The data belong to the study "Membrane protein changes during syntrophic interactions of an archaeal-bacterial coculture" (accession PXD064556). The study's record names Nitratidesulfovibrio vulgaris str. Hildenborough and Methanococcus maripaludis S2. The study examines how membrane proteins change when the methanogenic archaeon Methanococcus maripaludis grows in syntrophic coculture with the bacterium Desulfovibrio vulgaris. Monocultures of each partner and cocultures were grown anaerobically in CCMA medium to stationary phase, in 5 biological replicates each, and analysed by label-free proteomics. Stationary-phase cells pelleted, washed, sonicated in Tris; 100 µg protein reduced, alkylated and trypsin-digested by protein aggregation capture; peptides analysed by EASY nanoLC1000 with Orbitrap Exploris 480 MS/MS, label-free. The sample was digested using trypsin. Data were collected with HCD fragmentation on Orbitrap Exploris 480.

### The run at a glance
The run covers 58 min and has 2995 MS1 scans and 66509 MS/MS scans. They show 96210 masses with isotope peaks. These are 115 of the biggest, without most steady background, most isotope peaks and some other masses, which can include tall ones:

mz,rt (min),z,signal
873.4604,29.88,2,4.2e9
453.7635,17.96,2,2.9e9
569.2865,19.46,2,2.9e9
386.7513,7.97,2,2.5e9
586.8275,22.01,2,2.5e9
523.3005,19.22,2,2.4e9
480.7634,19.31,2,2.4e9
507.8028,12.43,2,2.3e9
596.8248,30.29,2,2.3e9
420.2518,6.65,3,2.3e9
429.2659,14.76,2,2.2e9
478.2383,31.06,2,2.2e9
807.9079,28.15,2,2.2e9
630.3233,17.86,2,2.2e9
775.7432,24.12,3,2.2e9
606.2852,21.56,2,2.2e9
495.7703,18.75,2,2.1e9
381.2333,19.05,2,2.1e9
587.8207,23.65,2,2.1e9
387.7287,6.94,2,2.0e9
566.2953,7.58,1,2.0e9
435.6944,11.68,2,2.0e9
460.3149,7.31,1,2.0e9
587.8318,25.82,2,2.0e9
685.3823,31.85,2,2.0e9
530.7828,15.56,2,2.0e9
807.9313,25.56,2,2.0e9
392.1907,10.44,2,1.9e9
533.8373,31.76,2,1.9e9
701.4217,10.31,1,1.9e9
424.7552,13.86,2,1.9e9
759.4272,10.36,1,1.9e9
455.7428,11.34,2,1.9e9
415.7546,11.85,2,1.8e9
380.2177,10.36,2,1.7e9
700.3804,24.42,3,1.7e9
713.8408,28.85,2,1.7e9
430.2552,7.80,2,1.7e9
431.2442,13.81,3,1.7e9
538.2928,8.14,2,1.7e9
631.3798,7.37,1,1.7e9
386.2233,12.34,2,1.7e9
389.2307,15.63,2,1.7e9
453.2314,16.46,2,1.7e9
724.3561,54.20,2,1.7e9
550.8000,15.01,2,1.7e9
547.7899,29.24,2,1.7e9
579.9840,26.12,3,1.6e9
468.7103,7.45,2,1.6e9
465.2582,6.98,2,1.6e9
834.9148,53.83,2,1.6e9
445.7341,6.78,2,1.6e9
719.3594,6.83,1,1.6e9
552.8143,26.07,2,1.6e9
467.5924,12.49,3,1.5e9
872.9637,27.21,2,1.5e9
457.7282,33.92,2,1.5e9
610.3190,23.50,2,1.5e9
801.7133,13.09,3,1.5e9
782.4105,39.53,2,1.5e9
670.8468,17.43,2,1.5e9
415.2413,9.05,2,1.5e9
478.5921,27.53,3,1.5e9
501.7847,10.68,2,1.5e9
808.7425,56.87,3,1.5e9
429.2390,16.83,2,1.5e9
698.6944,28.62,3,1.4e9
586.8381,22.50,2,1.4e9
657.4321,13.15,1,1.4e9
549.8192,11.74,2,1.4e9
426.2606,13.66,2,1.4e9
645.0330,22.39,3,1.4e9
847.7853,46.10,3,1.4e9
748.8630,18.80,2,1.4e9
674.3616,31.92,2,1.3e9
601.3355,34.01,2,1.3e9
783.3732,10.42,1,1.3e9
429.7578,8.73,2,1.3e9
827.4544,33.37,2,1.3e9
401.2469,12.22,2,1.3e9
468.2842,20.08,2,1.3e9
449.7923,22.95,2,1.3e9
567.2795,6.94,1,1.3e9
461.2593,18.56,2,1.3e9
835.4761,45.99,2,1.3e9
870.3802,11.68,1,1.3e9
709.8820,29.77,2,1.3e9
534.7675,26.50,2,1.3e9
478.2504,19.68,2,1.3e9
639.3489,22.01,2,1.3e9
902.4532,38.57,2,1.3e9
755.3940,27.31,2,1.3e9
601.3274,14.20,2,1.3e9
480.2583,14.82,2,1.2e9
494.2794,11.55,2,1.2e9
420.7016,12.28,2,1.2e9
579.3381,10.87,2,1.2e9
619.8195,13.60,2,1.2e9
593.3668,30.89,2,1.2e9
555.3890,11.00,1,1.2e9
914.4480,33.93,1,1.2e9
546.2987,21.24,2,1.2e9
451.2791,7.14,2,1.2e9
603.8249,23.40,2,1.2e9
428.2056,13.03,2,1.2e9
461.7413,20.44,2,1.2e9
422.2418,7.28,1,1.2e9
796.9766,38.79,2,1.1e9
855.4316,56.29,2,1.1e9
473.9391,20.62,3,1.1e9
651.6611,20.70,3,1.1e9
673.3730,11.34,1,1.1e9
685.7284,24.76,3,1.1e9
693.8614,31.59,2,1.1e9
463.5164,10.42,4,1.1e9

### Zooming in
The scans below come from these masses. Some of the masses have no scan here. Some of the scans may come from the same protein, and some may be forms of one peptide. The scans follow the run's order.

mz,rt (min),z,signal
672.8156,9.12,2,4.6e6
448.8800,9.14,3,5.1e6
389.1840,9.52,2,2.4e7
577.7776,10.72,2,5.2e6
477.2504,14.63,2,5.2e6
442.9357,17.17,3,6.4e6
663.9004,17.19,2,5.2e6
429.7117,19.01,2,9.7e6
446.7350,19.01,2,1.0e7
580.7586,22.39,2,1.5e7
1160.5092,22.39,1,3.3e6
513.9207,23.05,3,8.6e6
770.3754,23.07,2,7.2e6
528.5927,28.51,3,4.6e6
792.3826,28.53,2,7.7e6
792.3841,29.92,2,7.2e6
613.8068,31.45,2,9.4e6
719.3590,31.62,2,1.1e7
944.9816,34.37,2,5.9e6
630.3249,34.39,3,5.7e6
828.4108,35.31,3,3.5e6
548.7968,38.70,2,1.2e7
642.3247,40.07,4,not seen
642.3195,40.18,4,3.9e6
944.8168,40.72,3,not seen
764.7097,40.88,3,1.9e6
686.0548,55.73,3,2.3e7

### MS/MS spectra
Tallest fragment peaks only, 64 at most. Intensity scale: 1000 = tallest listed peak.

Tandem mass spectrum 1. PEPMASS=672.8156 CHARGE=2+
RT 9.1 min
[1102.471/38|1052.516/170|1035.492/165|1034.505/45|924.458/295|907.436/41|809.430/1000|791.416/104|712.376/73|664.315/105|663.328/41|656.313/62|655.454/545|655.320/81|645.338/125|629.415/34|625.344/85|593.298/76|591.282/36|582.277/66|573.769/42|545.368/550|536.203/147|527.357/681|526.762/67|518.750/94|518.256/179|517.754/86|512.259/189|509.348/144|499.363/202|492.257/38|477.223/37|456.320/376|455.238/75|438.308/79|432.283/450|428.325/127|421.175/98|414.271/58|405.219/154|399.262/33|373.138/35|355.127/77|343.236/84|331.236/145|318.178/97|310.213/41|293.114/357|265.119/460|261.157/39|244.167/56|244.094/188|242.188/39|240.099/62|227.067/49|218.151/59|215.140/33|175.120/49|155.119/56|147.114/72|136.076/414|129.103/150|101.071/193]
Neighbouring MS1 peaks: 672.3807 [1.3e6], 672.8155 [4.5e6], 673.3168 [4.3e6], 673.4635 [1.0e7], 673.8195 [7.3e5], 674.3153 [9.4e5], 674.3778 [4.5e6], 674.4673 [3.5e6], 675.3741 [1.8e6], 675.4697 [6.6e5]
Sequences that fit:
* YEQDPSLGHGNK, probability 99%
Source protein: Organic solvent tolerance protein, putative (DVU_0954, Q72DH5, Nitratidesulfovibrio vulgaris)
Peak identities: 147.114 = y1; 261.157 = y2; 318.178 = y3; 455.238 = y4; 512.259 = y5; 625.344 = y6; 712.376 = y7; 809.430 = y8; 405.219 = y8²⁺; 924.458 = y9; 1052.516 = y10; 526.762 = y10²⁺; 591.282 = y11²⁺; 293.114 = b2; 421.175 = b3; 536.203 = b4; 129.103 = y1-H2O; 791.416 = y8-H2O; 907.436 = y9-NH3; 1034.505 = y10-H2O; 1035.492 = y10-NH3; 517.754 = y10-H2O²⁺; 582.277 = y11-H2O²⁺; 265.119 = a2; 244.094 = QD internal; 355.127 = EQD-H2O internal; 373.138 = EQD internal; 492.257 = PSLGH internal; 101.071 = Imm-Q; 136.076 = Imm-Y

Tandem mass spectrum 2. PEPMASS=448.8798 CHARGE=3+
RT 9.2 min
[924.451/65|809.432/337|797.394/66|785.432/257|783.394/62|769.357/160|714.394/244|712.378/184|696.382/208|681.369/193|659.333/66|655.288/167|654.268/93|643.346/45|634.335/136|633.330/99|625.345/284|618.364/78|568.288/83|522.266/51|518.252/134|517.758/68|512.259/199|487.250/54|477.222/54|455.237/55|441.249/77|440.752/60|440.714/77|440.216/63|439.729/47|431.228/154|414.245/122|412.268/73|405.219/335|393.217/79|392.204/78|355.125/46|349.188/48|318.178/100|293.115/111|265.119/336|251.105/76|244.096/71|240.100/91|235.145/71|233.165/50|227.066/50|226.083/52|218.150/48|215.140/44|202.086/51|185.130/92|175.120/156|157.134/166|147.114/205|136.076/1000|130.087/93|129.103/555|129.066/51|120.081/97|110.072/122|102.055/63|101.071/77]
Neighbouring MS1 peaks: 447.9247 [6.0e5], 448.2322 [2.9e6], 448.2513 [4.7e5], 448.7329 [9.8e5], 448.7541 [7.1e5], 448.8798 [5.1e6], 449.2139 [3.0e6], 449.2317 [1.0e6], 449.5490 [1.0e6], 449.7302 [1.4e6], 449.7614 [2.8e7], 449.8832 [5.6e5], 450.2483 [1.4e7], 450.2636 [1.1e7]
Same neutral mass as scan 1, at another charge and at about the same time. The peaks in common include that scan's y3, y4, y5, y6, y7, y8, y8²⁺ and y9.
Sequences that fit:
* YEQDPSLGHGNK, probability 99%
Source protein: Organic solvent tolerance protein, putative (DVU_0954, Q72DH5, Nitratidesulfovibrio vulgaris)
Peak identities: 147.114 = y1; 318.178 = y3; 455.237 = y4; 512.259 = y5; 625.345 = y6; 712.378 = y7; 809.432 = y8; 405.219 = y8²⁺; 924.451 = y9; 293.115 = b2; 129.103 = y1-H2O; 130.087 = y1-NH3; 517.758 = y10-H2O²⁺; 518.252 = y10-NH3²⁺; 265.119 = a2; 244.096 = QD internal; 101.071 = Imm-Q; 102.055 = Imm-E; 110.072 = Imm-H; 136.076 = Imm-Y

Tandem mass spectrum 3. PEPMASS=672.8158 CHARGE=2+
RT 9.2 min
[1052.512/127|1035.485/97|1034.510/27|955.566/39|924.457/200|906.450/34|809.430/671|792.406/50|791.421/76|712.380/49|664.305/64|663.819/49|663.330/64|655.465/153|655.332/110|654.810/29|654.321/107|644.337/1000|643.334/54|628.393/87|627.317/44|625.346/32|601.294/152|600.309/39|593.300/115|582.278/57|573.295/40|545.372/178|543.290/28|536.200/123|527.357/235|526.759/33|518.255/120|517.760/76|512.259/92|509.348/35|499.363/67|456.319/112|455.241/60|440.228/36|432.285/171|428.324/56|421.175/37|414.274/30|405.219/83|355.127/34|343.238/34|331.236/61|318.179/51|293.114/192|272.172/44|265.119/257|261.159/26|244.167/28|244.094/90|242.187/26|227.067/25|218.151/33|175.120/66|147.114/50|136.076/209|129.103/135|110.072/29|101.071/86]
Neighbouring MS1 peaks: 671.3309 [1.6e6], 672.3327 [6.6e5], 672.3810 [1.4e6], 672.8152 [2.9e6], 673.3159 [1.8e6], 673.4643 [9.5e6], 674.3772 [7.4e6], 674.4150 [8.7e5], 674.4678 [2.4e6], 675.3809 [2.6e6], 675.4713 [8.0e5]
Same precursor as scan 1 and at about the same time. Recurring here: that scan's y5, y6, y7, y8, y8²⁺, y9, y10 and y10²⁺.
Sequences that fit:
* YEQDPSLGHGNK, probability 99%
Source protein: Organic solvent tolerance protein, putative (DVU_0954, Q72DH5, Nitratidesulfovibrio vulgaris)
Peak identities: 147.114 = y1; 261.159 = y2; 318.179 = y3; 455.241 = y4; 512.259 = y5; 625.346 = y6; 712.380 = y7; 809.430 = y8; 405.219 = y8²⁺; 924.457 = y9; 1052.512 = y10; 526.759 = y10²⁺; 293.114 = b2; 421.175 = b3; 536.200 = b4; 129.103 = y1-H2O; 791.421 = y8-H2O; 792.406 = y8-NH3; 906.450 = y9-H2O; 1034.510 = y10-H2O; 1035.485 = y10-NH3; 517.760 = y10-H2O²⁺; 518.255 = y10-NH3²⁺; 582.278 = y11-H2O²⁺; 265.119 = a2; 663.819 = precursor-H2O²⁺; 664.305 = precursor-NH3²⁺; 244.094 = QD internal; 101.071 = Imm-Q; 110.072 = Imm-H; 136.076 = Imm-Y

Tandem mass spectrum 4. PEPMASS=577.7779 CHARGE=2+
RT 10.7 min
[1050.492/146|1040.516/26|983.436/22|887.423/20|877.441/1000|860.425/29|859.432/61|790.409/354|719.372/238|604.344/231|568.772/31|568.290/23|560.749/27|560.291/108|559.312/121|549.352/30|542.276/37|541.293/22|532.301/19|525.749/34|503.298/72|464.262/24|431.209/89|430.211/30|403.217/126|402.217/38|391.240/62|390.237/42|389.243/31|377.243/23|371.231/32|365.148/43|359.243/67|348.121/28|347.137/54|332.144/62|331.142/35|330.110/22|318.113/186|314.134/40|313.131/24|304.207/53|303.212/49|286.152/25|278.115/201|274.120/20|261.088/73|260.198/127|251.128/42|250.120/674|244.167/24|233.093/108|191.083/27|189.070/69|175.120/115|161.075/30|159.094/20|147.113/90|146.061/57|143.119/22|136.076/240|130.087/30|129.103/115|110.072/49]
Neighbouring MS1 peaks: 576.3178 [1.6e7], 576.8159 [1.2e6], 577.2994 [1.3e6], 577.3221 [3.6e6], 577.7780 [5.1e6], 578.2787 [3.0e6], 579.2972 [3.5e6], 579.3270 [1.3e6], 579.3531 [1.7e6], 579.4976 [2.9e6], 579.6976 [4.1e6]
Sequences that fit:
* NYSADTTVQR, probability 99%
Source protein: Organic solvent tolerance protein, putative (DVU_0954, Q72DH5, Nitratidesulfovibrio vulgaris)
Peak identities: 175.120 = y1; 503.298 = y4; 604.344 = y5; 719.372 = y6; 790.409 = y7; 877.441 = y8; 278.115 = b2; 365.148 = b3; 286.152 = y2-NH3; 859.432 = y8-H2O; 261.088 = b2-NH3; 347.137 = b3-H2O; 348.121 = b3-NH3; 250.120 = a2; 568.772 = precursor-H2O²⁺; 136.076 = Imm-Y

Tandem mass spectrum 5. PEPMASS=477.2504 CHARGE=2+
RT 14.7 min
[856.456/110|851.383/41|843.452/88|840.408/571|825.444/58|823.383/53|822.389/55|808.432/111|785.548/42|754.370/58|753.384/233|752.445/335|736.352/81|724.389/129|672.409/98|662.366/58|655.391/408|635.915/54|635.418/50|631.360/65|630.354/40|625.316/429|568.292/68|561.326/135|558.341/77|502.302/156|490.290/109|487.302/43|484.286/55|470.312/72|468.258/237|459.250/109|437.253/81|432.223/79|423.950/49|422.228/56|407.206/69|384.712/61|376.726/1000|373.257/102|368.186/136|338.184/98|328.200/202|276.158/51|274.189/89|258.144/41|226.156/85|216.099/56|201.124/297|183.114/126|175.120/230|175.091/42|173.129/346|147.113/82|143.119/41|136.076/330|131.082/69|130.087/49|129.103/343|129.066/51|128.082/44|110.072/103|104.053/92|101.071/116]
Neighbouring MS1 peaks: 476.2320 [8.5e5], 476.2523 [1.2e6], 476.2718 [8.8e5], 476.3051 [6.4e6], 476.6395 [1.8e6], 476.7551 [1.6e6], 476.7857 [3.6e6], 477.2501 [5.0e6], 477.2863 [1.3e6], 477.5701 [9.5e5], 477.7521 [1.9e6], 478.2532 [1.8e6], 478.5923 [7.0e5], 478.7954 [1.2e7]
Sequences that fit:
* ISQGMVYR, probability 99%
Source protein: Organic solvent tolerance protein, putative (DVU_0954, Q72DH5, Nitratidesulfovibrio vulgaris)
Peak identities: 175.120 = y1; 338.184 = y2; 437.253 = y3; 568.292 = y4; 625.316 = y5; 840.408 = y7; 201.124 = b2; 736.352 = y6-NH3; 822.389 = y7-H2O; 823.383 = y7-NH3; 183.114 = b2-H2O; 173.129 = a2; 101.071 = Imm-Q; 104.053 = Imm-M; 136.076 = Imm-Y

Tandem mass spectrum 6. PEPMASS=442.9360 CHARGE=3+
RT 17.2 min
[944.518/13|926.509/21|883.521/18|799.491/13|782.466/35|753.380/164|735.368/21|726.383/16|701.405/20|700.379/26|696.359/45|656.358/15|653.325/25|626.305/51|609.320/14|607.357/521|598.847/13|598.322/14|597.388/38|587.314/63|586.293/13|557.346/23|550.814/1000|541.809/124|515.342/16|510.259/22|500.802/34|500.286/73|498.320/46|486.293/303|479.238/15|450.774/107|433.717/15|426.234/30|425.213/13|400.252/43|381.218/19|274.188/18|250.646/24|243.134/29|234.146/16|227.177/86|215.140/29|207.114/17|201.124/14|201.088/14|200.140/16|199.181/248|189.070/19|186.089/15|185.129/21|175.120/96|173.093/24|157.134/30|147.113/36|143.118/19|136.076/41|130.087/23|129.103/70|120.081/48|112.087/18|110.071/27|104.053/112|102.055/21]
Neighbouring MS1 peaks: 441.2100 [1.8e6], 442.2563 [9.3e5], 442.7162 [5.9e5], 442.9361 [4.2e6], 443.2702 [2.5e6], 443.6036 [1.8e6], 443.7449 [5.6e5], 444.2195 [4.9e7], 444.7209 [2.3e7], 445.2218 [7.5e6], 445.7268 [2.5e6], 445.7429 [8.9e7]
Sequences that fit:
* ILEATGQVALRR, probability 99%
Source protein: Organic solvent tolerance protein, putative (DVU_0954, Q72DH5, Nitratidesulfovibrio vulgaris)
Peak identities: 175.120 = y1; 515.342 = y4; 799.491 = y7; 400.252 = y7²⁺; 450.774 = y8²⁺; 486.293 = y9²⁺; 550.814 = y10²⁺; 607.357 = y11²⁺; 227.177 = b2; 498.320 = y4-NH3; 597.388 = y5-NH3; 782.466 = y7-NH3; 883.521 = y8-NH3; 541.809 = y10-H2O²⁺; 598.847 = y11-NH3²⁺; 696.359 = b7-NH3; 199.181 = a2; 157.134 = AL-CO internal; 173.093 = AT internal; 185.129 = AL internal; 186.089 = GQ internal; 201.088 = EA internal; 215.140 = LE-CO internal; 243.134 = LE internal; 102.055 = Imm-E; 112.087 = Imm-R-NH3

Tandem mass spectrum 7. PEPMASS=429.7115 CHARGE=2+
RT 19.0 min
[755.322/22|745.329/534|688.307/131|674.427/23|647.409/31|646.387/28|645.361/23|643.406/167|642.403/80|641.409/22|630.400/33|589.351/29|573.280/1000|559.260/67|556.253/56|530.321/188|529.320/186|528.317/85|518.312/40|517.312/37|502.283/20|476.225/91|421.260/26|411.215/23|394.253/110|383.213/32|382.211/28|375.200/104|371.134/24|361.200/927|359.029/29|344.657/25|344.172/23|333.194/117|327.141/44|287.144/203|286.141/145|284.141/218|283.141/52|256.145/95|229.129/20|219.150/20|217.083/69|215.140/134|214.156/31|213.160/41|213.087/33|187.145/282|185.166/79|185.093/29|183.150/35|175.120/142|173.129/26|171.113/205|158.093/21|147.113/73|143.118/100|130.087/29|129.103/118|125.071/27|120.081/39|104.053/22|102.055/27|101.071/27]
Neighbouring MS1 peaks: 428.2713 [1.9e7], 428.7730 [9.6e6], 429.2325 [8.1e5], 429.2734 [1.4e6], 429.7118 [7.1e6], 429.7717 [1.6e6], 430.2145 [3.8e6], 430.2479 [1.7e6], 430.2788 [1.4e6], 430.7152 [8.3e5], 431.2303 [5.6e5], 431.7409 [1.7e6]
Sequences that fit:
* LGDPDWR, probability 99%
Source protein: Organic solvent tolerance protein, putative (DVU_0954, Q72DH5, Nitratidesulfovibrio vulgaris)
Peak identities: 175.120 = y1; 361.200 = y2; 476.225 = y3; 573.280 = y4; 287.144 = y4²⁺; 688.307 = y5; 344.657 = y5²⁺; 745.329 = y6; 171.113 = b2; 286.141 = b3; 158.093 = y1-NH3; 344.172 = y2-NH3; 556.253 = y4-NH3; 143.118 = a2; 185.093 = DP-CO internal; 213.087 = DP internal

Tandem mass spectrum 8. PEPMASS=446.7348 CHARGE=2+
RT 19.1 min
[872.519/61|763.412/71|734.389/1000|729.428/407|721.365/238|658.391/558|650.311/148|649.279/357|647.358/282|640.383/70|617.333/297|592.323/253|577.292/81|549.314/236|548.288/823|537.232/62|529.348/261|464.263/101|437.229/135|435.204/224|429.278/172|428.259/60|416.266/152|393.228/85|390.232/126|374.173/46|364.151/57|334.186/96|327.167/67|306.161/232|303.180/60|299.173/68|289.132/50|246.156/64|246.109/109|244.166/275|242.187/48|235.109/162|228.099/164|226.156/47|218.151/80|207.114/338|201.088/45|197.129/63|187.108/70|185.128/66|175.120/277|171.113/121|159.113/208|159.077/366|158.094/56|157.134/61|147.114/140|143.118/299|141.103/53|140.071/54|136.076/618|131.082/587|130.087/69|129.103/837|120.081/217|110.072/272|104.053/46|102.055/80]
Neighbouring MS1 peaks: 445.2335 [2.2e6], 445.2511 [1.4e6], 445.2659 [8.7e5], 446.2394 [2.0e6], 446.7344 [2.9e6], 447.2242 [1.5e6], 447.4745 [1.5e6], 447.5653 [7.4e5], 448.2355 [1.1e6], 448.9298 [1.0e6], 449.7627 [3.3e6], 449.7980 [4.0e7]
Sequences that fit:
* SASVLEMR, probability 99%
Source protein: Organic solvent tolerance protein, putative (DVU_0954, Q72DH5, Nitratidesulfovibrio vulgaris)
Peak identities: 175.120 = y1; 306.161 = y2; 435.204 = y3; 548.288 = y4; 647.358 = y5; 734.389 = y6; 159.077 = b2; 246.109 = b3; 158.094 = y1-NH3; 289.132 = y2-NH3; 228.099 = b3-H2O; 327.167 = b4-H2O; 131.082 = a2; 374.173 = LEM internal; 102.055 = Imm-E; 104.053 = Imm-M

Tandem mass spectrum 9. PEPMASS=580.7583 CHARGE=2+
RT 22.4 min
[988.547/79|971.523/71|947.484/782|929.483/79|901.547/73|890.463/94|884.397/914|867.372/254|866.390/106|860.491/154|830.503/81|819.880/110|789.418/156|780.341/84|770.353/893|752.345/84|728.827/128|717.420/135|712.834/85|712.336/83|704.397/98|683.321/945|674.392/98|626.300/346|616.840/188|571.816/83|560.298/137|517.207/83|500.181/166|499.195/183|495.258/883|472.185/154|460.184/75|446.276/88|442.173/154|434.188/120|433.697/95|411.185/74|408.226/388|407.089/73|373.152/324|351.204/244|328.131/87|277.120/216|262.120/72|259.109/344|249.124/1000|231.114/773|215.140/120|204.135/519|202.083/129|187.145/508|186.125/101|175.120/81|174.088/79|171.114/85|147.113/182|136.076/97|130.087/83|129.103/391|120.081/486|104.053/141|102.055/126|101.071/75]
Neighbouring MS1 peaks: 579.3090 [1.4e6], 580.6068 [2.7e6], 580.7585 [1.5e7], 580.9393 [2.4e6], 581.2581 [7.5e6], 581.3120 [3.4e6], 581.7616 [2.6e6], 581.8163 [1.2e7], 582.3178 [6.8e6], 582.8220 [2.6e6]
Sequences that fit:
* EFNSGMSGFGK, probability 99%
Source protein: Organic solvent tolerance protein, putative (DVU_0954, Q72DH5, Nitratidesulfovibrio vulgaris)
Peak identities: 147.113 = y1; 204.135 = y2; 351.204 = y3; 408.226 = y4; 495.258 = y5; 626.300 = y6; 683.321 = y7; 770.353 = y8; 884.397 = y9; 277.120 = b2; 129.103 = y1-H2O; 130.087 = y1-NH3; 186.125 = y2-H2O; 752.345 = y8-H2O; 866.390 = y9-H2O; 867.372 = y9-NH3; 433.697 = y9-H2O²⁺; 434.188 = y9-NH3²⁺; 259.109 = b2-H2O; 373.152 = b3-H2O; 460.184 = b4-H2O; 517.207 = b5-H2O; 102.055 = a1; 249.124 = a2; 174.088 = NS-CO internal; 202.083 = NS internal; 262.120 = FN internal; 104.053 = Imm-M; 120.081 = Imm-F

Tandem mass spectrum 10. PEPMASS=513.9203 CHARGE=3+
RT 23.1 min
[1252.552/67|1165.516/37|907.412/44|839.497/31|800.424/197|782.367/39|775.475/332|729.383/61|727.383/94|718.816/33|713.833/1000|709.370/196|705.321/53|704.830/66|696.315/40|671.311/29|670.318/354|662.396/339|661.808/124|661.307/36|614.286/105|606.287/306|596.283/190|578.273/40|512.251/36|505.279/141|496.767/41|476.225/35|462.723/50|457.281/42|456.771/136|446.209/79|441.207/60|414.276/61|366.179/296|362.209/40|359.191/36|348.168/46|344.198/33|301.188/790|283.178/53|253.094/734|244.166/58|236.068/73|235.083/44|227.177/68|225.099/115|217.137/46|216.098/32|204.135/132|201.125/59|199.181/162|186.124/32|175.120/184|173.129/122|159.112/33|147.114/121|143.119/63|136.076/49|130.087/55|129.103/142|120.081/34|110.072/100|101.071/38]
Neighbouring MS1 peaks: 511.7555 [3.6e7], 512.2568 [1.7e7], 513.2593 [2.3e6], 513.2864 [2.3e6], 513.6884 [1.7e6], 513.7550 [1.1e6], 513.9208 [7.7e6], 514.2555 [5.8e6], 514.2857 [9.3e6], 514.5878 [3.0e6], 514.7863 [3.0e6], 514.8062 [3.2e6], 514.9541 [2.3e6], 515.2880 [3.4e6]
Sequences that fit:
* ISQGMVYREWDR, probability 99%
Source protein: Organic solvent tolerance protein, putative (DVU_0954, Q72DH5, Nitratidesulfovibrio vulgaris)
Peak identities: 175.120 = y1; 476.225 = y3; 462.723 = y6²⁺; 512.251 = y7²⁺; 606.287 = y9²⁺; 670.318 = y10²⁺; 713.833 = y11²⁺; 201.125 = b2; 907.412 = y6-NH3; 661.307 = y10-H2O²⁺; 661.808 = y10-NH3²⁺; 704.830 = y11-H2O²⁺; 705.321 = y11-NH3²⁺; 173.129 = a2; 301.188 = a3; 101.071 = Imm-Q; 136.076 = Imm-Y
Looks chimeric with: DHIFTLPGK, charge 2, m/z 514.29; its peaks: 147.114 = y1; 204.135 = y2; 253.094 = b2; 366.179 = b3; 414.276 = y4; 727.383 = b6; 775.475 = y7

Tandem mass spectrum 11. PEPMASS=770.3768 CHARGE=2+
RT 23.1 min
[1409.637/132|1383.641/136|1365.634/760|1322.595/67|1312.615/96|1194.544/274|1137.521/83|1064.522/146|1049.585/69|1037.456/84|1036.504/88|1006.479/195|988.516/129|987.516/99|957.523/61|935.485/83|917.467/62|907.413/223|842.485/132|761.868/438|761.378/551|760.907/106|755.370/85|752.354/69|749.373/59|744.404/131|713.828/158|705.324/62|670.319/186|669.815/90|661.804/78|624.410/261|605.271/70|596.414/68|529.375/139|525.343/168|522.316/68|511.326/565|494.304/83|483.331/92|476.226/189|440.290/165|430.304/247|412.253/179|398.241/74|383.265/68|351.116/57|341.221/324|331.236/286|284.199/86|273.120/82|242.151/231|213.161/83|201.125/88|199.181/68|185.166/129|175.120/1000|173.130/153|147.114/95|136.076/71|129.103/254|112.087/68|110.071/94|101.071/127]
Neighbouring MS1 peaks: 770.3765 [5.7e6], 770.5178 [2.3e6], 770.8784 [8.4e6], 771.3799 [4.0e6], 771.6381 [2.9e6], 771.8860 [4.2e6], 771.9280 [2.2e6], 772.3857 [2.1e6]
Same neutral mass as scan 10, in a different charge state and at about the same time. The peaks in common include that scan's b2, y1, y3, y10²⁺ and y11²⁺.
Sequences that fit:
* ISQGMVYREWDR, probability 99%
Source protein: Organic solvent tolerance protein, putative (DVU_0954, Q72DH5, Nitratidesulfovibrio vulgaris)
Peak identities: 175.120 = y1; 476.226 = y3; 605.271 = y4; 761.378 = y5; 670.319 = y10²⁺; 713.828 = y11²⁺; 201.125 = b2; 935.485 = b8; 1064.522 = b9; 1365.634 = b11; 273.120 = y2-NH3; 907.413 = y6-NH3; 1006.479 = y7-NH3; 1137.521 = y8-NH3; 1194.544 = y9-NH3; 1322.595 = y10-NH3; 661.804 = y10-NH3²⁺; 1409.637 = y11-NH3; 705.324 = y11-NH3²⁺; 917.467 = b8-H2O; 173.130 = a2; 761.868 = precursor-NH3²⁺; 101.071 = Imm-Q; 112.087 = Imm-R-NH3; 136.076 = Imm-Y

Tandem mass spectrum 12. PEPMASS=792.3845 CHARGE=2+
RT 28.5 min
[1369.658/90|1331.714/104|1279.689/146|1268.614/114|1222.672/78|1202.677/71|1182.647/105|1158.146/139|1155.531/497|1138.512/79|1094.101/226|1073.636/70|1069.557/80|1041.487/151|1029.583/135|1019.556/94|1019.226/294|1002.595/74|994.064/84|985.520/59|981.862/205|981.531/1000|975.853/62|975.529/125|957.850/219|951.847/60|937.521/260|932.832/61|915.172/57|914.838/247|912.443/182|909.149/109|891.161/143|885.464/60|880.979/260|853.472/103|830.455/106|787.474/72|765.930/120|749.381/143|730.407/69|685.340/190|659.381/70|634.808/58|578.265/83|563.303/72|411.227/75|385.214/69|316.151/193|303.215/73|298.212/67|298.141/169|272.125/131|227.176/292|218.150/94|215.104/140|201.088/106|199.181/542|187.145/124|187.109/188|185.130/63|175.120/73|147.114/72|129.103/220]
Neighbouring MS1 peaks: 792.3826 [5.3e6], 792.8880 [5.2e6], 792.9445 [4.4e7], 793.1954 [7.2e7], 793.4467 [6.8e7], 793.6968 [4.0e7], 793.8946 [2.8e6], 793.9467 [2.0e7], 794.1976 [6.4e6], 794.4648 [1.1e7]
Sequences that fit:
* DVTINEYWMEKR, probability 99%
Source protein: Organic solvent tolerance protein, putative (DVU_0954, Q72DH5, Nitratidesulfovibrio vulgaris)
Peak identities: 175.120 = y1; 303.215 = y2; 563.303 = y4; 749.381 = y5; 912.443 = y6; 1041.487 = y7; 1155.531 = y8; 578.265 = y8²⁺; 1268.614 = y9; 634.808 = y9²⁺; 1369.658 = y10; 685.340 = y10²⁺; 215.104 = b2; 316.151 = b3; 1138.512 = y8-NH3; 298.141 = b3-H2O; 411.227 = b4-H2O; 187.109 = a2

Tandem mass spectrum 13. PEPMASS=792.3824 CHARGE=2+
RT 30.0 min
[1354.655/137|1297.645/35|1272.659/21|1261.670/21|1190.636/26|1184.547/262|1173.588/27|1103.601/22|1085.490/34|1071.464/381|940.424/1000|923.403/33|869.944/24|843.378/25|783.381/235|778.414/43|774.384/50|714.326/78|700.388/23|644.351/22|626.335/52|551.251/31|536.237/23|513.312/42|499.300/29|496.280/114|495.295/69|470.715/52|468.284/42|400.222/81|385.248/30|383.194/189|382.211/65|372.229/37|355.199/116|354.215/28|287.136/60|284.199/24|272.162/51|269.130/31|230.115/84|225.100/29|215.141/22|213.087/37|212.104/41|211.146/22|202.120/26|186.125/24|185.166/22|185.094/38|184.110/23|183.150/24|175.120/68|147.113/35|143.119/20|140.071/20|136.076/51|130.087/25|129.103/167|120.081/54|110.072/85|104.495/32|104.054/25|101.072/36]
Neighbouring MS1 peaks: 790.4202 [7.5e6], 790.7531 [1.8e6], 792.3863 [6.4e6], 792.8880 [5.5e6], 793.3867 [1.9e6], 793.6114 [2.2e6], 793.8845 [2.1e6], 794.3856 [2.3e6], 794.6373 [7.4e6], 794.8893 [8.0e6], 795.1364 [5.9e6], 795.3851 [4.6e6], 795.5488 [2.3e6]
Sequences that fit:
* QTGLLMPEYGMSTR, probability 99%
Source protein: Organic solvent tolerance protein, putative (DVU_0954, Q72DH5, Nitratidesulfovibrio vulgaris)
Peak identities: 175.120 = y1; 714.326 = y6; 843.378 = y7; 940.424 = y8; 470.715 = y8²⁺; 1071.464 = y9; 536.237 = y9²⁺; 1184.547 = y10; 1297.645 = y11; 1354.655 = y12; 230.115 = b2; 287.136 = b3; 400.222 = b4; 513.312 = b5; 644.351 = b6; 923.403 = y8-NH3; 212.104 = b2-H2O; 213.087 = b2-NH3; 269.130 = b3-H2O; 382.211 = b4-H2O; 383.194 = b4-NH3; 495.295 = b5-H2O; 496.280 = b5-NH3; 626.335 = b6-H2O; 101.072 = a1; 202.120 = a2; 372.229 = a4; 783.381 = precursor-H2O²⁺; 272.162 = TGL internal; 284.199 = GLL internal; 385.248 = TGLL internal; 104.054 = Imm-M; 136.076 = Imm-Y

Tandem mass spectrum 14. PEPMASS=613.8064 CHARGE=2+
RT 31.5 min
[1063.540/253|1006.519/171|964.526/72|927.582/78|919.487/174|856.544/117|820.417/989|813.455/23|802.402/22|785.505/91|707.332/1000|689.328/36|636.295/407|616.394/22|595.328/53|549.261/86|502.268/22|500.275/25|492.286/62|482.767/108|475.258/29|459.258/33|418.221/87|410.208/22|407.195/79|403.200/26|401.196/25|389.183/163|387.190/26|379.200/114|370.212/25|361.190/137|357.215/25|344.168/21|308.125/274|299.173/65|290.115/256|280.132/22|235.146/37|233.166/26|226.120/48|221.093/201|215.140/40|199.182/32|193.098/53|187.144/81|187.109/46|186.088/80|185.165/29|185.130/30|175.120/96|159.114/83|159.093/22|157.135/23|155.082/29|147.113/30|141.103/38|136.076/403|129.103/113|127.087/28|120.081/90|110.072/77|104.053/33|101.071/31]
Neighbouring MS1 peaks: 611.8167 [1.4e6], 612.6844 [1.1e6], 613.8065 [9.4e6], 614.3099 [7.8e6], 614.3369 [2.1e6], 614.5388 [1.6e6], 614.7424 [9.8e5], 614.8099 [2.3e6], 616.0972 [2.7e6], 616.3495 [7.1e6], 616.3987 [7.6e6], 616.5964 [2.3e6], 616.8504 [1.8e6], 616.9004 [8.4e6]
Sequences that fit:
* YGSVIASMGWR, probability 99%
Source protein: Organic solvent tolerance protein, putative (DVU_0954, Q72DH5, Nitratidesulfovibrio vulgaris)
Peak identities: 175.120 = y1; 418.221 = y3; 549.261 = y4; 636.295 = y5; 707.332 = y6; 820.417 = y7; 919.487 = y8; 1006.519 = y9; 1063.540 = y10; 221.093 = b2; 308.125 = b3; 407.195 = b4; 401.196 = y3-NH3; 689.328 = y6-H2O; 802.402 = y7-H2O; 290.115 = b3-H2O; 389.183 = b4-H2O; 502.268 = b5-H2O; 193.098 = a2; 280.132 = a3; 379.200 = a4; 157.135 = IA-CO internal; 159.114 = SV-CO internal; 185.130 = IA internal; 187.109 = SV internal; 357.215 = GSVI internal; 403.200 = IASM internal; 104.053 = Imm-M; 136.076 = Imm-Y; 159.093 = Imm-W

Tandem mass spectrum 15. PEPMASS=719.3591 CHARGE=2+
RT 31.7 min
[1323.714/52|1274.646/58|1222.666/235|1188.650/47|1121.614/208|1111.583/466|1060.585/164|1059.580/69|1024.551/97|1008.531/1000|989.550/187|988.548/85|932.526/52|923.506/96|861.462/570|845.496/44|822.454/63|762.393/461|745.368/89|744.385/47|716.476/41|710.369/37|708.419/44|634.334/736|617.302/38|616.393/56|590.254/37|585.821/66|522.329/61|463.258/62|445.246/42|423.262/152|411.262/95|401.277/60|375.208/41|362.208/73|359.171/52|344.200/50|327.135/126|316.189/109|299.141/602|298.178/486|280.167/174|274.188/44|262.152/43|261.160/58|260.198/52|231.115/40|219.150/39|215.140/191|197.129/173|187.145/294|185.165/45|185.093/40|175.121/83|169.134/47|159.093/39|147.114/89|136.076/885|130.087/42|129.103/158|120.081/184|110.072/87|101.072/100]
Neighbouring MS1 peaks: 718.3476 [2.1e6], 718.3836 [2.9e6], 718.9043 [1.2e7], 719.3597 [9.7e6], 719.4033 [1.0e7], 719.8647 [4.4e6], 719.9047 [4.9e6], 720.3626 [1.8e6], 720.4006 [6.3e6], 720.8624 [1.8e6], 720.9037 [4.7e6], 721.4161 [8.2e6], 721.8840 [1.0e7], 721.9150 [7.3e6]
Sequences that fit:
* YYSTTNWVYLK, probability 99%
Source protein: Organic solvent tolerance protein, putative (DVU_0954, Q72DH5, Nitratidesulfovibrio vulgaris)
Peak identities: 147.114 = y1; 260.198 = y2; 423.262 = y3; 522.329 = y4; 822.454 = y6; 923.506 = y7; 1024.551 = y8; 1111.583 = y9; 1274.646 = y10; 327.135 = b2; 129.103 = y1-H2O; 130.087 = y1-NH3; 299.141 = a2; 136.076 = Imm-Y; 159.093 = Imm-W
Looks chimeric with: ITTIFVQPQFSR, charge 2, m/z 718.90; its peaks: 175.121 = y1; 215.140 = b2; 262.152 = y2; 316.189 = b3; 634.334 = y5; 762.393 = y6; 861.462 = y7; 1008.531 = y8; 1121.614 = y9; 1222.666 = y10; 1323.714 = y11

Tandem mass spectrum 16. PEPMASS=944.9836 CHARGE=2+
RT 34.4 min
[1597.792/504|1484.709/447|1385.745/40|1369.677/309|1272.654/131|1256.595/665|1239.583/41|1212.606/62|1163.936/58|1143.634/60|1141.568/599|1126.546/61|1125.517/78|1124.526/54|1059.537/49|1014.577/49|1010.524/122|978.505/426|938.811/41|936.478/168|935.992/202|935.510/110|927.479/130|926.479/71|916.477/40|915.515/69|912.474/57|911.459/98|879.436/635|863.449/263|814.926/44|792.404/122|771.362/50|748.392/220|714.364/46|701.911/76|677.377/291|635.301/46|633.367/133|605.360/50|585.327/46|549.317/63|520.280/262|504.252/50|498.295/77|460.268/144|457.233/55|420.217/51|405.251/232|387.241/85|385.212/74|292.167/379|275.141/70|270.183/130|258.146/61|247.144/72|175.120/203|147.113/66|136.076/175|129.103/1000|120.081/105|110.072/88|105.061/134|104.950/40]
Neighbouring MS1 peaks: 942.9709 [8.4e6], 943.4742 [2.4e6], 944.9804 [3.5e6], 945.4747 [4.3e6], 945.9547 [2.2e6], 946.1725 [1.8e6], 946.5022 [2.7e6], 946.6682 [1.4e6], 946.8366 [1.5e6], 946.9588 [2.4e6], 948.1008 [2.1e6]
Sequences that fit:
* YKLDLDYVSDQNFLR, probability 99%
Source protein: Organic solvent tolerance protein, putative (DVU_0954, Q72DH5, Nitratidesulfovibrio vulgaris)
Peak identities: 175.120 = y1; 549.317 = y4; 677.377 = y5; 792.404 = y6; 879.436 = y7; 978.505 = y8; 1141.568 = y9; 1256.595 = y10; 1369.677 = y11; 1484.709 = y12; 1597.792 = y13; 863.449 = y14²⁺; 292.167 = b2; 405.251 = b3; 520.280 = b4; 633.367 = b5; 748.392 = b6; 911.459 = b7; 1010.524 = b8; 275.141 = b2-NH3; 387.241 = b3-H2O; 457.233 = LDLD internal; 120.081 = Imm-F; 136.076 = Imm-Y

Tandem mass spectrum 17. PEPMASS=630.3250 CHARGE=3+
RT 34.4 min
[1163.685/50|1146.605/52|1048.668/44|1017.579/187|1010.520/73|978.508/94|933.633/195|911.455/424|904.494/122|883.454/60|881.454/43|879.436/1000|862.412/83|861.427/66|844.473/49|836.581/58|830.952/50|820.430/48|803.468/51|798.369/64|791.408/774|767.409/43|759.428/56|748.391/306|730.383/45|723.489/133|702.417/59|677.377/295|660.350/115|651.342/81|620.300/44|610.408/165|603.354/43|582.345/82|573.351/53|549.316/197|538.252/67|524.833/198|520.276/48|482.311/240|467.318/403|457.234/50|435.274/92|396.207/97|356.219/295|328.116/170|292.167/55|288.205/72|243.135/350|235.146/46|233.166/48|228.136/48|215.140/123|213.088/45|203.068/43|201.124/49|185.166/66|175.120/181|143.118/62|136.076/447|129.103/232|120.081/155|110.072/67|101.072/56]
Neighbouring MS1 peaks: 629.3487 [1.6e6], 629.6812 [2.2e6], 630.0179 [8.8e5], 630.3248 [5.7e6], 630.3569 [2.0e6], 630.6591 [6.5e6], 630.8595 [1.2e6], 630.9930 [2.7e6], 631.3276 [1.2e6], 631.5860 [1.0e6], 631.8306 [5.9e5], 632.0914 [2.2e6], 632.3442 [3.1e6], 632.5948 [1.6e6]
Same neutral mass as scan 16, in a different charge state and at about the same time. Recurring here: that scan's b6, b7, b8, y1, y4, y5, y7 and y8.
Sequences that fit:
* YKLDLDYVSDQNFLR, probability 99%
Source protein: Organic solvent tolerance protein, putative (DVU_0954, Q72DH5, Nitratidesulfovibrio vulgaris)
Peak identities: 175.120 = y1; 288.205 = y2; 435.274 = y3; 549.316 = y4; 677.377 = y5; 879.436 = y7; 978.508 = y8; 292.167 = b2; 520.276 = b4; 748.391 = b6; 911.455 = b7; 1010.520 = b8; 660.350 = y5-NH3; 861.427 = y7-H2O; 862.412 = y7-NH3; 730.383 = b6-H2O; 203.068 = SD internal; 457.234 = LDLD internal; 101.072 = Imm-Q; 120.081 = Imm-F; 136.076 = Imm-Y
Looks chimeric with: IELLPQDYLR, charge 2, m/z 630.36; its peaks: 243.135 = b2; 356.219 = b3; 791.408 = y6; 904.494 = y7; 1017.579 = y8

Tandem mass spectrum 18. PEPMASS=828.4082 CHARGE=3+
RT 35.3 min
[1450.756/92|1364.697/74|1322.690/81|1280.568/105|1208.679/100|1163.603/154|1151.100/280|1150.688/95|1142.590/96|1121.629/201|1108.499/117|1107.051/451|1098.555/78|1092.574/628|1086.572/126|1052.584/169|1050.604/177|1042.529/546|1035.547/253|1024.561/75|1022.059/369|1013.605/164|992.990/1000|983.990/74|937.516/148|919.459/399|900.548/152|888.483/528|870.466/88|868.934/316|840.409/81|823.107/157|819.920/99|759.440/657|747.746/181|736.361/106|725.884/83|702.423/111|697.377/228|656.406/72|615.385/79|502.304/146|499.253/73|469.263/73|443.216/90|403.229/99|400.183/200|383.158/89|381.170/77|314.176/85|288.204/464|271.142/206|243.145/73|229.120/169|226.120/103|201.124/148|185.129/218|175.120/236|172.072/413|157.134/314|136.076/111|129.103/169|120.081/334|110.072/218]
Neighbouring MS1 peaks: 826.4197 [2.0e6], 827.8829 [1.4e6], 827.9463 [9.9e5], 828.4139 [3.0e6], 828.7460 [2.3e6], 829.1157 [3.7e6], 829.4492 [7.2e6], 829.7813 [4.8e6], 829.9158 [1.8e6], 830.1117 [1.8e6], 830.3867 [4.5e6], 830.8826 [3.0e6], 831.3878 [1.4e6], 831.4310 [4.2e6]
Sequences that fit:
* GNVEVFTGTETIRAEEAEFDLR, probability 90%
Source protein: Organic solvent tolerance protein, putative (DVU_0954, Q72DH5, Nitratidesulfovibrio vulgaris)
Peak identities: 175.120 = y1; 288.204 = y2; 403.229 = y3; 840.409 = y14²⁺; 868.934 = y15²⁺; 919.459 = y16²⁺; 992.990 = y17²⁺; 1042.529 = y18²⁺; 1107.051 = y19²⁺; 172.072 = b2; 271.142 = b3; 400.183 = b4; 499.253 = b5; 983.990 = y17-H2O²⁺; 383.158 = b4-NH3; 243.145 = a3; 120.081 = Imm-F
Looks chimeric with: AIEEPLRQIASNAGFEGSIVVER, charge 3, m/z 829.11; its peaks: 185.129 = b2; 443.216 = b4; 502.304 = y4; 615.385 = y5; 759.440 = y7; 888.483 = y8; 937.516 = b8; 1035.547 = y9; 1050.604 = b9; 1092.574 = y10; 1163.603 = y11

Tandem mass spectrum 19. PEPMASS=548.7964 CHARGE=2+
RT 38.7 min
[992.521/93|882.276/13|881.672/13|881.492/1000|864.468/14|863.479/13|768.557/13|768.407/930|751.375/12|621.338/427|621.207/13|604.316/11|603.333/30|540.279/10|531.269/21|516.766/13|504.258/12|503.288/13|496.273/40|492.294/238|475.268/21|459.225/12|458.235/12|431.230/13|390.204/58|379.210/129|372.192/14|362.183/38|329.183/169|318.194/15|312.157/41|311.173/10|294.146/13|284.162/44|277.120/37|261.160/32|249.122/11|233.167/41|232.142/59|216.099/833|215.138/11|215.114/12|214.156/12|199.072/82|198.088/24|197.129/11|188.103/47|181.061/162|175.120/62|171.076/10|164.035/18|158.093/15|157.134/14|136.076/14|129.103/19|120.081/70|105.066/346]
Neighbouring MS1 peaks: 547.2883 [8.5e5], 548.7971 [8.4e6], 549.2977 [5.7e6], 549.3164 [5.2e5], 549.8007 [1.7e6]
Sequences that fit:
* SQLFELFGR, probability 99%
Source protein: Organic solvent tolerance protein, putative (DVU_0954, Q72DH5, Nitratidesulfovibrio vulgaris)
Peak identities: 175.120 = y1; 232.142 = y2; 379.210 = y3; 492.294 = y4; 621.338 = y5; 311.173 = y5²⁺; 768.407 = y6; 881.492 = y7; 216.099 = b2; 329.183 = b3; 158.093 = y1-NH3; 215.114 = y2-NH3; 362.183 = y3-NH3; 475.268 = y4-NH3; 603.333 = y5-H2O; 604.316 = y5-NH3; 751.375 = y6-NH3; 863.479 = y7-H2O; 864.468 = y7-NH3; 992.521 = y8-NH3; 496.273 = y8-H2O²⁺; 198.088 = b2-H2O; 199.072 = b2-NH3; 312.157 = b3-NH3; 459.225 = b4-NH3; 188.103 = a2; 540.279 = precursor-NH3²⁺; 233.167 = LF-CO internal; 249.122 = FE-CO internal; 261.160 = LF internal; 277.120 = FE internal; 372.192 = LFE-H2O internal; 390.204 = LFE internal; 503.288 = LFEL internal; 120.081 = Imm-F

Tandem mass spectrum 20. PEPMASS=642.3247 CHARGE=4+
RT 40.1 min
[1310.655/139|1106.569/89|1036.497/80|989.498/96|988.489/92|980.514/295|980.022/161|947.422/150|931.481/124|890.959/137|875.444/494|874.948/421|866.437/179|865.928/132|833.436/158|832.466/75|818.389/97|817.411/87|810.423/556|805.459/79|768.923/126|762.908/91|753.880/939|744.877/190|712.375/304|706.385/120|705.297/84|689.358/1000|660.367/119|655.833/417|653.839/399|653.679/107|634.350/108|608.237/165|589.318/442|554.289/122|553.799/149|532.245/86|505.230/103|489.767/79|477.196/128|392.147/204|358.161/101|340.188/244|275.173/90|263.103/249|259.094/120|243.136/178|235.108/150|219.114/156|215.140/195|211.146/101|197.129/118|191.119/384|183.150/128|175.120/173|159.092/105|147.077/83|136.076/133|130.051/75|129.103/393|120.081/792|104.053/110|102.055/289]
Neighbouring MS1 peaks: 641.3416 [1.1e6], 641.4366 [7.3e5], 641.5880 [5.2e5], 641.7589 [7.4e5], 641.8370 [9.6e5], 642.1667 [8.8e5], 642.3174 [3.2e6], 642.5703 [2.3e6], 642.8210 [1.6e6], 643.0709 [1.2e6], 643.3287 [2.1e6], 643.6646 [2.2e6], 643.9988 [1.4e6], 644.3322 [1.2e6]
Sequences that fit:
* AFEEMPLEIEAEAQTVYFHRR, probability 90%
Source protein: Organic solvent tolerance protein, putative (DVU_0954, Q72DH5, Nitratidesulfovibrio vulgaris)
Peak identities: 175.120 = y1; 489.767 = y7²⁺; 553.799 = y8²⁺; 589.318 = y9²⁺; 653.839 = y10²⁺; 689.358 = y11²⁺; 753.880 = y12²⁺; 810.423 = y13²⁺; 874.948 = y14²⁺; 931.481 = y15²⁺; 980.022 = y16²⁺; 653.679 = y16³⁺; 219.114 = b2; 477.196 = b4; 608.237 = b5; 705.297 = b6; 818.389 = b7; 947.422 = b8; 744.877 = y12-H2O²⁺; 865.928 = y14-H2O²⁺; 866.437 = y14-NH3²⁺; 191.119 = a2; 183.150 = PL-CO internal; 211.146 = PL internal; 215.140 = LE-CO internal; 243.136 = LE internal; 259.094 = EE internal; 340.188 = PLE internal; 102.055 = Imm-E; 104.053 = Imm-M; 120.081 = Imm-F; 136.076 = Imm-Y; 875.444 = y14²⁺ isotope

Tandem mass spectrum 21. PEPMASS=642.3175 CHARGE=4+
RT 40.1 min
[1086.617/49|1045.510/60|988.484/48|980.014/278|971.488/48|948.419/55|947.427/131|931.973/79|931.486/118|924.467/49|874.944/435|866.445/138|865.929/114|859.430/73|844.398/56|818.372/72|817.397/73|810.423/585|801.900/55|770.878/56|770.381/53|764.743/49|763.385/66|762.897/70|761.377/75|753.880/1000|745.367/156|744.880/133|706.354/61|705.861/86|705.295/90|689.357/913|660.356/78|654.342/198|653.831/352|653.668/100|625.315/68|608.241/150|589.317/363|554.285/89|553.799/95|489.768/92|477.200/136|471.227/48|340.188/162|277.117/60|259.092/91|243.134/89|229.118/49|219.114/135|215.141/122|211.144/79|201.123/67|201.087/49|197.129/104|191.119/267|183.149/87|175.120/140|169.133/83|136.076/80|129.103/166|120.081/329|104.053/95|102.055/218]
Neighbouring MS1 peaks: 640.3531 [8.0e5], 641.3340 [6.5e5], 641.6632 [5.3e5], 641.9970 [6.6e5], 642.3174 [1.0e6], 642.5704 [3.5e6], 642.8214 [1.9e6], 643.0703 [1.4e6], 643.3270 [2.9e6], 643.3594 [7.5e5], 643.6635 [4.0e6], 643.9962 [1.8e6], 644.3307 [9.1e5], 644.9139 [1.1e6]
Same precursor as scan 20 and at about the same time. The peaks in common include that scan's y8²⁺, y9²⁺, y11²⁺, y12²⁺, y13²⁺, y14²⁺, y15²⁺ and y16²⁺.
Sequences that fit:
* AFEEMPLEIEAEAQTVYFHRR, probability 99%
Source protein: Organic solvent tolerance protein, putative (DVU_0954, Q72DH5, Nitratidesulfovibrio vulgaris)
Peak identities: 175.120 = y1; 489.768 = y7²⁺; 553.799 = y8²⁺; 589.317 = y9²⁺; 689.357 = y11²⁺; 753.880 = y12²⁺; 810.423 = y13²⁺; 874.944 = y14²⁺; 931.486 = y15²⁺; 980.014 = y16²⁺; 219.114 = b2; 477.200 = b4; 608.241 = b5; 705.295 = b6; 818.372 = b7; 947.427 = b8; 744.880 = y12-H2O²⁺; 745.367 = y12-NH3²⁺; 191.119 = a2; 183.149 = PL-CO internal; 201.087 = EA internal; 201.123 = TV internal; 211.144 = PL internal; 215.141 = LE-CO internal; 243.134 = LE internal; 259.092 = EE internal; 277.117 = FE internal; 340.188 = PLE internal; 471.227 = EMPL internal; 102.055 = Imm-E; 104.053 = Imm-M; 120.081 = Imm-F; 136.076 = Imm-Y

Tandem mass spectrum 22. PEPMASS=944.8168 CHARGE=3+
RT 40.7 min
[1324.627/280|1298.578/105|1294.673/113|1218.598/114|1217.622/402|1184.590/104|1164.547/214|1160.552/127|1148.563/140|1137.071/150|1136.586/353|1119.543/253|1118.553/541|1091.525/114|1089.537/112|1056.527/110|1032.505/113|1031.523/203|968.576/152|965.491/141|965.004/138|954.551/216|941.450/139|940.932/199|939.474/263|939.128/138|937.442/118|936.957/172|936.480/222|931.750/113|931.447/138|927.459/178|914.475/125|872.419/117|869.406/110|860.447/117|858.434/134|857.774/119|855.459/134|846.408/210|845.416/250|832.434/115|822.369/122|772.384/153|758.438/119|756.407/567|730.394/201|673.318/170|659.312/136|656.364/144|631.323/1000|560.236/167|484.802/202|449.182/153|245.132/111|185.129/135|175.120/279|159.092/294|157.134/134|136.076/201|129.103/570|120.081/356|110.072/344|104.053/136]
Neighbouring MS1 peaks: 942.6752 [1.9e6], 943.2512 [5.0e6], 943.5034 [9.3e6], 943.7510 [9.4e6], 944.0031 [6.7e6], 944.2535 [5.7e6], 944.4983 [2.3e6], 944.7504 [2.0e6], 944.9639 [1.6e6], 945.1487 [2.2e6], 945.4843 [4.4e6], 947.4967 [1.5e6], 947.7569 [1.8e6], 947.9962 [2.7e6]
Sequences that fit:
* FDWLDDLTTVKNDADDPIAKDGLVR, probability 35%
Source protein: Organic solvent tolerance protein, putative (DVU_0954, Q72DH5, Nitratidesulfovibrio vulgaris), if the peptide is right
Peak identities: 175.120 = y1; 758.438 = y7; 968.576 = y9; 484.802 = y9²⁺; 449.182 = b3; 659.312 = b11-NH3²⁺; 939.128 = precursor-NH3³⁺; 120.081 = Imm-F; 159.092 = Imm-W

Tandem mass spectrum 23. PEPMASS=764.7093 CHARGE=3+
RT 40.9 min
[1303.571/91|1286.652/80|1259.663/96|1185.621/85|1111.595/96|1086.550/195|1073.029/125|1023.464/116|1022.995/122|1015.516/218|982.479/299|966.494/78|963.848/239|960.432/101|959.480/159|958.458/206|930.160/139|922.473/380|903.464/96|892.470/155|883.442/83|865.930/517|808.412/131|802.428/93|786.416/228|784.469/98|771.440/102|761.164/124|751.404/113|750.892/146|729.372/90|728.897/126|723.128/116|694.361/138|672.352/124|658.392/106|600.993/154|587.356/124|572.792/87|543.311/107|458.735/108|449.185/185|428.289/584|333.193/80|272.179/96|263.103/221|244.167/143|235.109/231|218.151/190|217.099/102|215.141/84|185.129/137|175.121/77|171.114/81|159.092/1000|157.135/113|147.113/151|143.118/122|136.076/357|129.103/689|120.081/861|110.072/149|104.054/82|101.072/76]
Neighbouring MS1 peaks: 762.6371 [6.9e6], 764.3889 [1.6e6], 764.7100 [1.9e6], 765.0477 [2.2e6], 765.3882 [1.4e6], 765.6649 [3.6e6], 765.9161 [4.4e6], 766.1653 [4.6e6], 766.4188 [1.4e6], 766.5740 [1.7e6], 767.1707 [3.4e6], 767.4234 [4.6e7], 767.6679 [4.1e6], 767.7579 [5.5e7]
Sequences that fit:
* FDWLDDLTTVKNDADDPIAK, probability 99%
Source protein: Organic solvent tolerance protein, putative (DVU_0954, Q72DH5, Nitratidesulfovibrio vulgaris)
Peak identities: 147.113 = y1; 218.151 = y2; 428.289 = y4; 543.311 = y5; 729.372 = y7; 958.458 = y9; 1086.550 = y10; 1185.621 = y11; 1286.652 = y12; 694.361 = y13²⁺; 750.892 = y14²⁺; 808.412 = y15²⁺; 865.930 = y16²⁺; 922.473 = y17²⁺; 1015.516 = y18²⁺; 1073.029 = y19²⁺; 263.103 = b2; 449.185 = b3; 129.103 = y1-H2O; 235.109 = a2; 157.135 = IA-CO internal; 185.129 = IA internal; 215.141 = LT internal; 120.081 = Imm-F; 159.092 = Imm-W

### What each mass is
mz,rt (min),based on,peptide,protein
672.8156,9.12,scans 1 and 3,YEQDPSLGHGNK,"Organic solvent tolerance protein, putative (Q72DH5)"
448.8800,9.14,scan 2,YEQDPSLGHGNK,"Organic solvent tolerance protein, putative (Q72DH5)"
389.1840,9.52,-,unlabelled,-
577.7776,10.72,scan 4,NYSADTTVQR,"Organic solvent tolerance protein, putative (Q72DH5)"
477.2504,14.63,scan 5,ISQGMVYR,"Organic solvent tolerance protein, putative (Q72DH5)"
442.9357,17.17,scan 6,ILEATGQVALRR,"Organic solvent tolerance protein, putative (Q72DH5)"
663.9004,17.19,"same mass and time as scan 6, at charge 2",ILEATGQVALRR,"Organic solvent tolerance protein, putative (Q72DH5)"
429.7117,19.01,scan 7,LGDPDWR,"Organic solvent tolerance protein, putative (Q72DH5)"
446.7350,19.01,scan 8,SASVLEMR,"Organic solvent tolerance protein, putative (Q72DH5)"
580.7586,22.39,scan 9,EFNSGMSGFGK,"Organic solvent tolerance protein, putative (Q72DH5)"
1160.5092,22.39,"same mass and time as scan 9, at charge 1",EFNSGMSGFGK,"Organic solvent tolerance protein, putative (Q72DH5)"
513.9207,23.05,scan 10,ISQGMVYREWDR,"Organic solvent tolerance protein, putative (Q72DH5)"
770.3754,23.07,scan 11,ISQGMVYREWDR,"Organic solvent tolerance protein, putative (Q72DH5)"
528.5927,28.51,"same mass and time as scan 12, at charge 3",DVTINEYWMEKR,"Organic solvent tolerance protein, putative (Q72DH5)"
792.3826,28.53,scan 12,DVTINEYWMEKR,"Organic solvent tolerance protein, putative (Q72DH5)"
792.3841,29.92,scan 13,QTGLLMPEYGMSTR,"Organic solvent tolerance protein, putative (Q72DH5)"
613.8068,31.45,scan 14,YGSVIASMGWR,"Organic solvent tolerance protein, putative (Q72DH5)"
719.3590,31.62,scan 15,YYSTTNWVYLK,"Organic solvent tolerance protein, putative (Q72DH5)"
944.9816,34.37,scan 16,YKLDLDYVSDQNFLR,"Organic solvent tolerance protein, putative (Q72DH5)"
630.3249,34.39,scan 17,YKLDLDYVSDQNFLR,"Organic solvent tolerance protein, putative (Q72DH5)"
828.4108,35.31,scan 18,GNVEVFTGTETIRAEEAEFDLR,"Organic solvent tolerance protein, putative (Q72DH5)"
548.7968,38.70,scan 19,SQLFELFGR,"Organic solvent tolerance protein, putative (Q72DH5)"
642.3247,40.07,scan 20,AFEEMPLEIEAEAQTVYFHRR,"Organic solvent tolerance protein, putative (Q72DH5)"
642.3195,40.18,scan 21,AFEEMPLEIEAEAQTVYFHRR,"Organic solvent tolerance protein, putative (Q72DH5)"
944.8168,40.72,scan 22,FDWLDDLTTVKNDADDPIAKDGLVR (only a guess),"Organic solvent tolerance protein, putative (Q72DH5), if the peptide is right"
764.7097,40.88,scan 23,FDWLDDLTTVKNDADDPIAK,"Organic solvent tolerance protein, putative (Q72DH5)"
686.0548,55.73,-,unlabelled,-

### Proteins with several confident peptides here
- Scans 1, 2, 3, 4, 5, 6, 7, 8, 9, 10, 11, 12, 13, 14, 15, 16, 17, 18, 19, 20, 21 and 23: 17 peptides of Organic solvent tolerance protein, putative (DVU_0954, Q72DH5, Nitratidesulfovibrio vulgaris). These scans cover residues 20-27, 51-62, 74-106, 200-213, 231-242, 264-283, 304-336, 339-347, 357-368, 377-398, 411-431 and 453-463 of its 764 residues. Scan 22 may belong here too.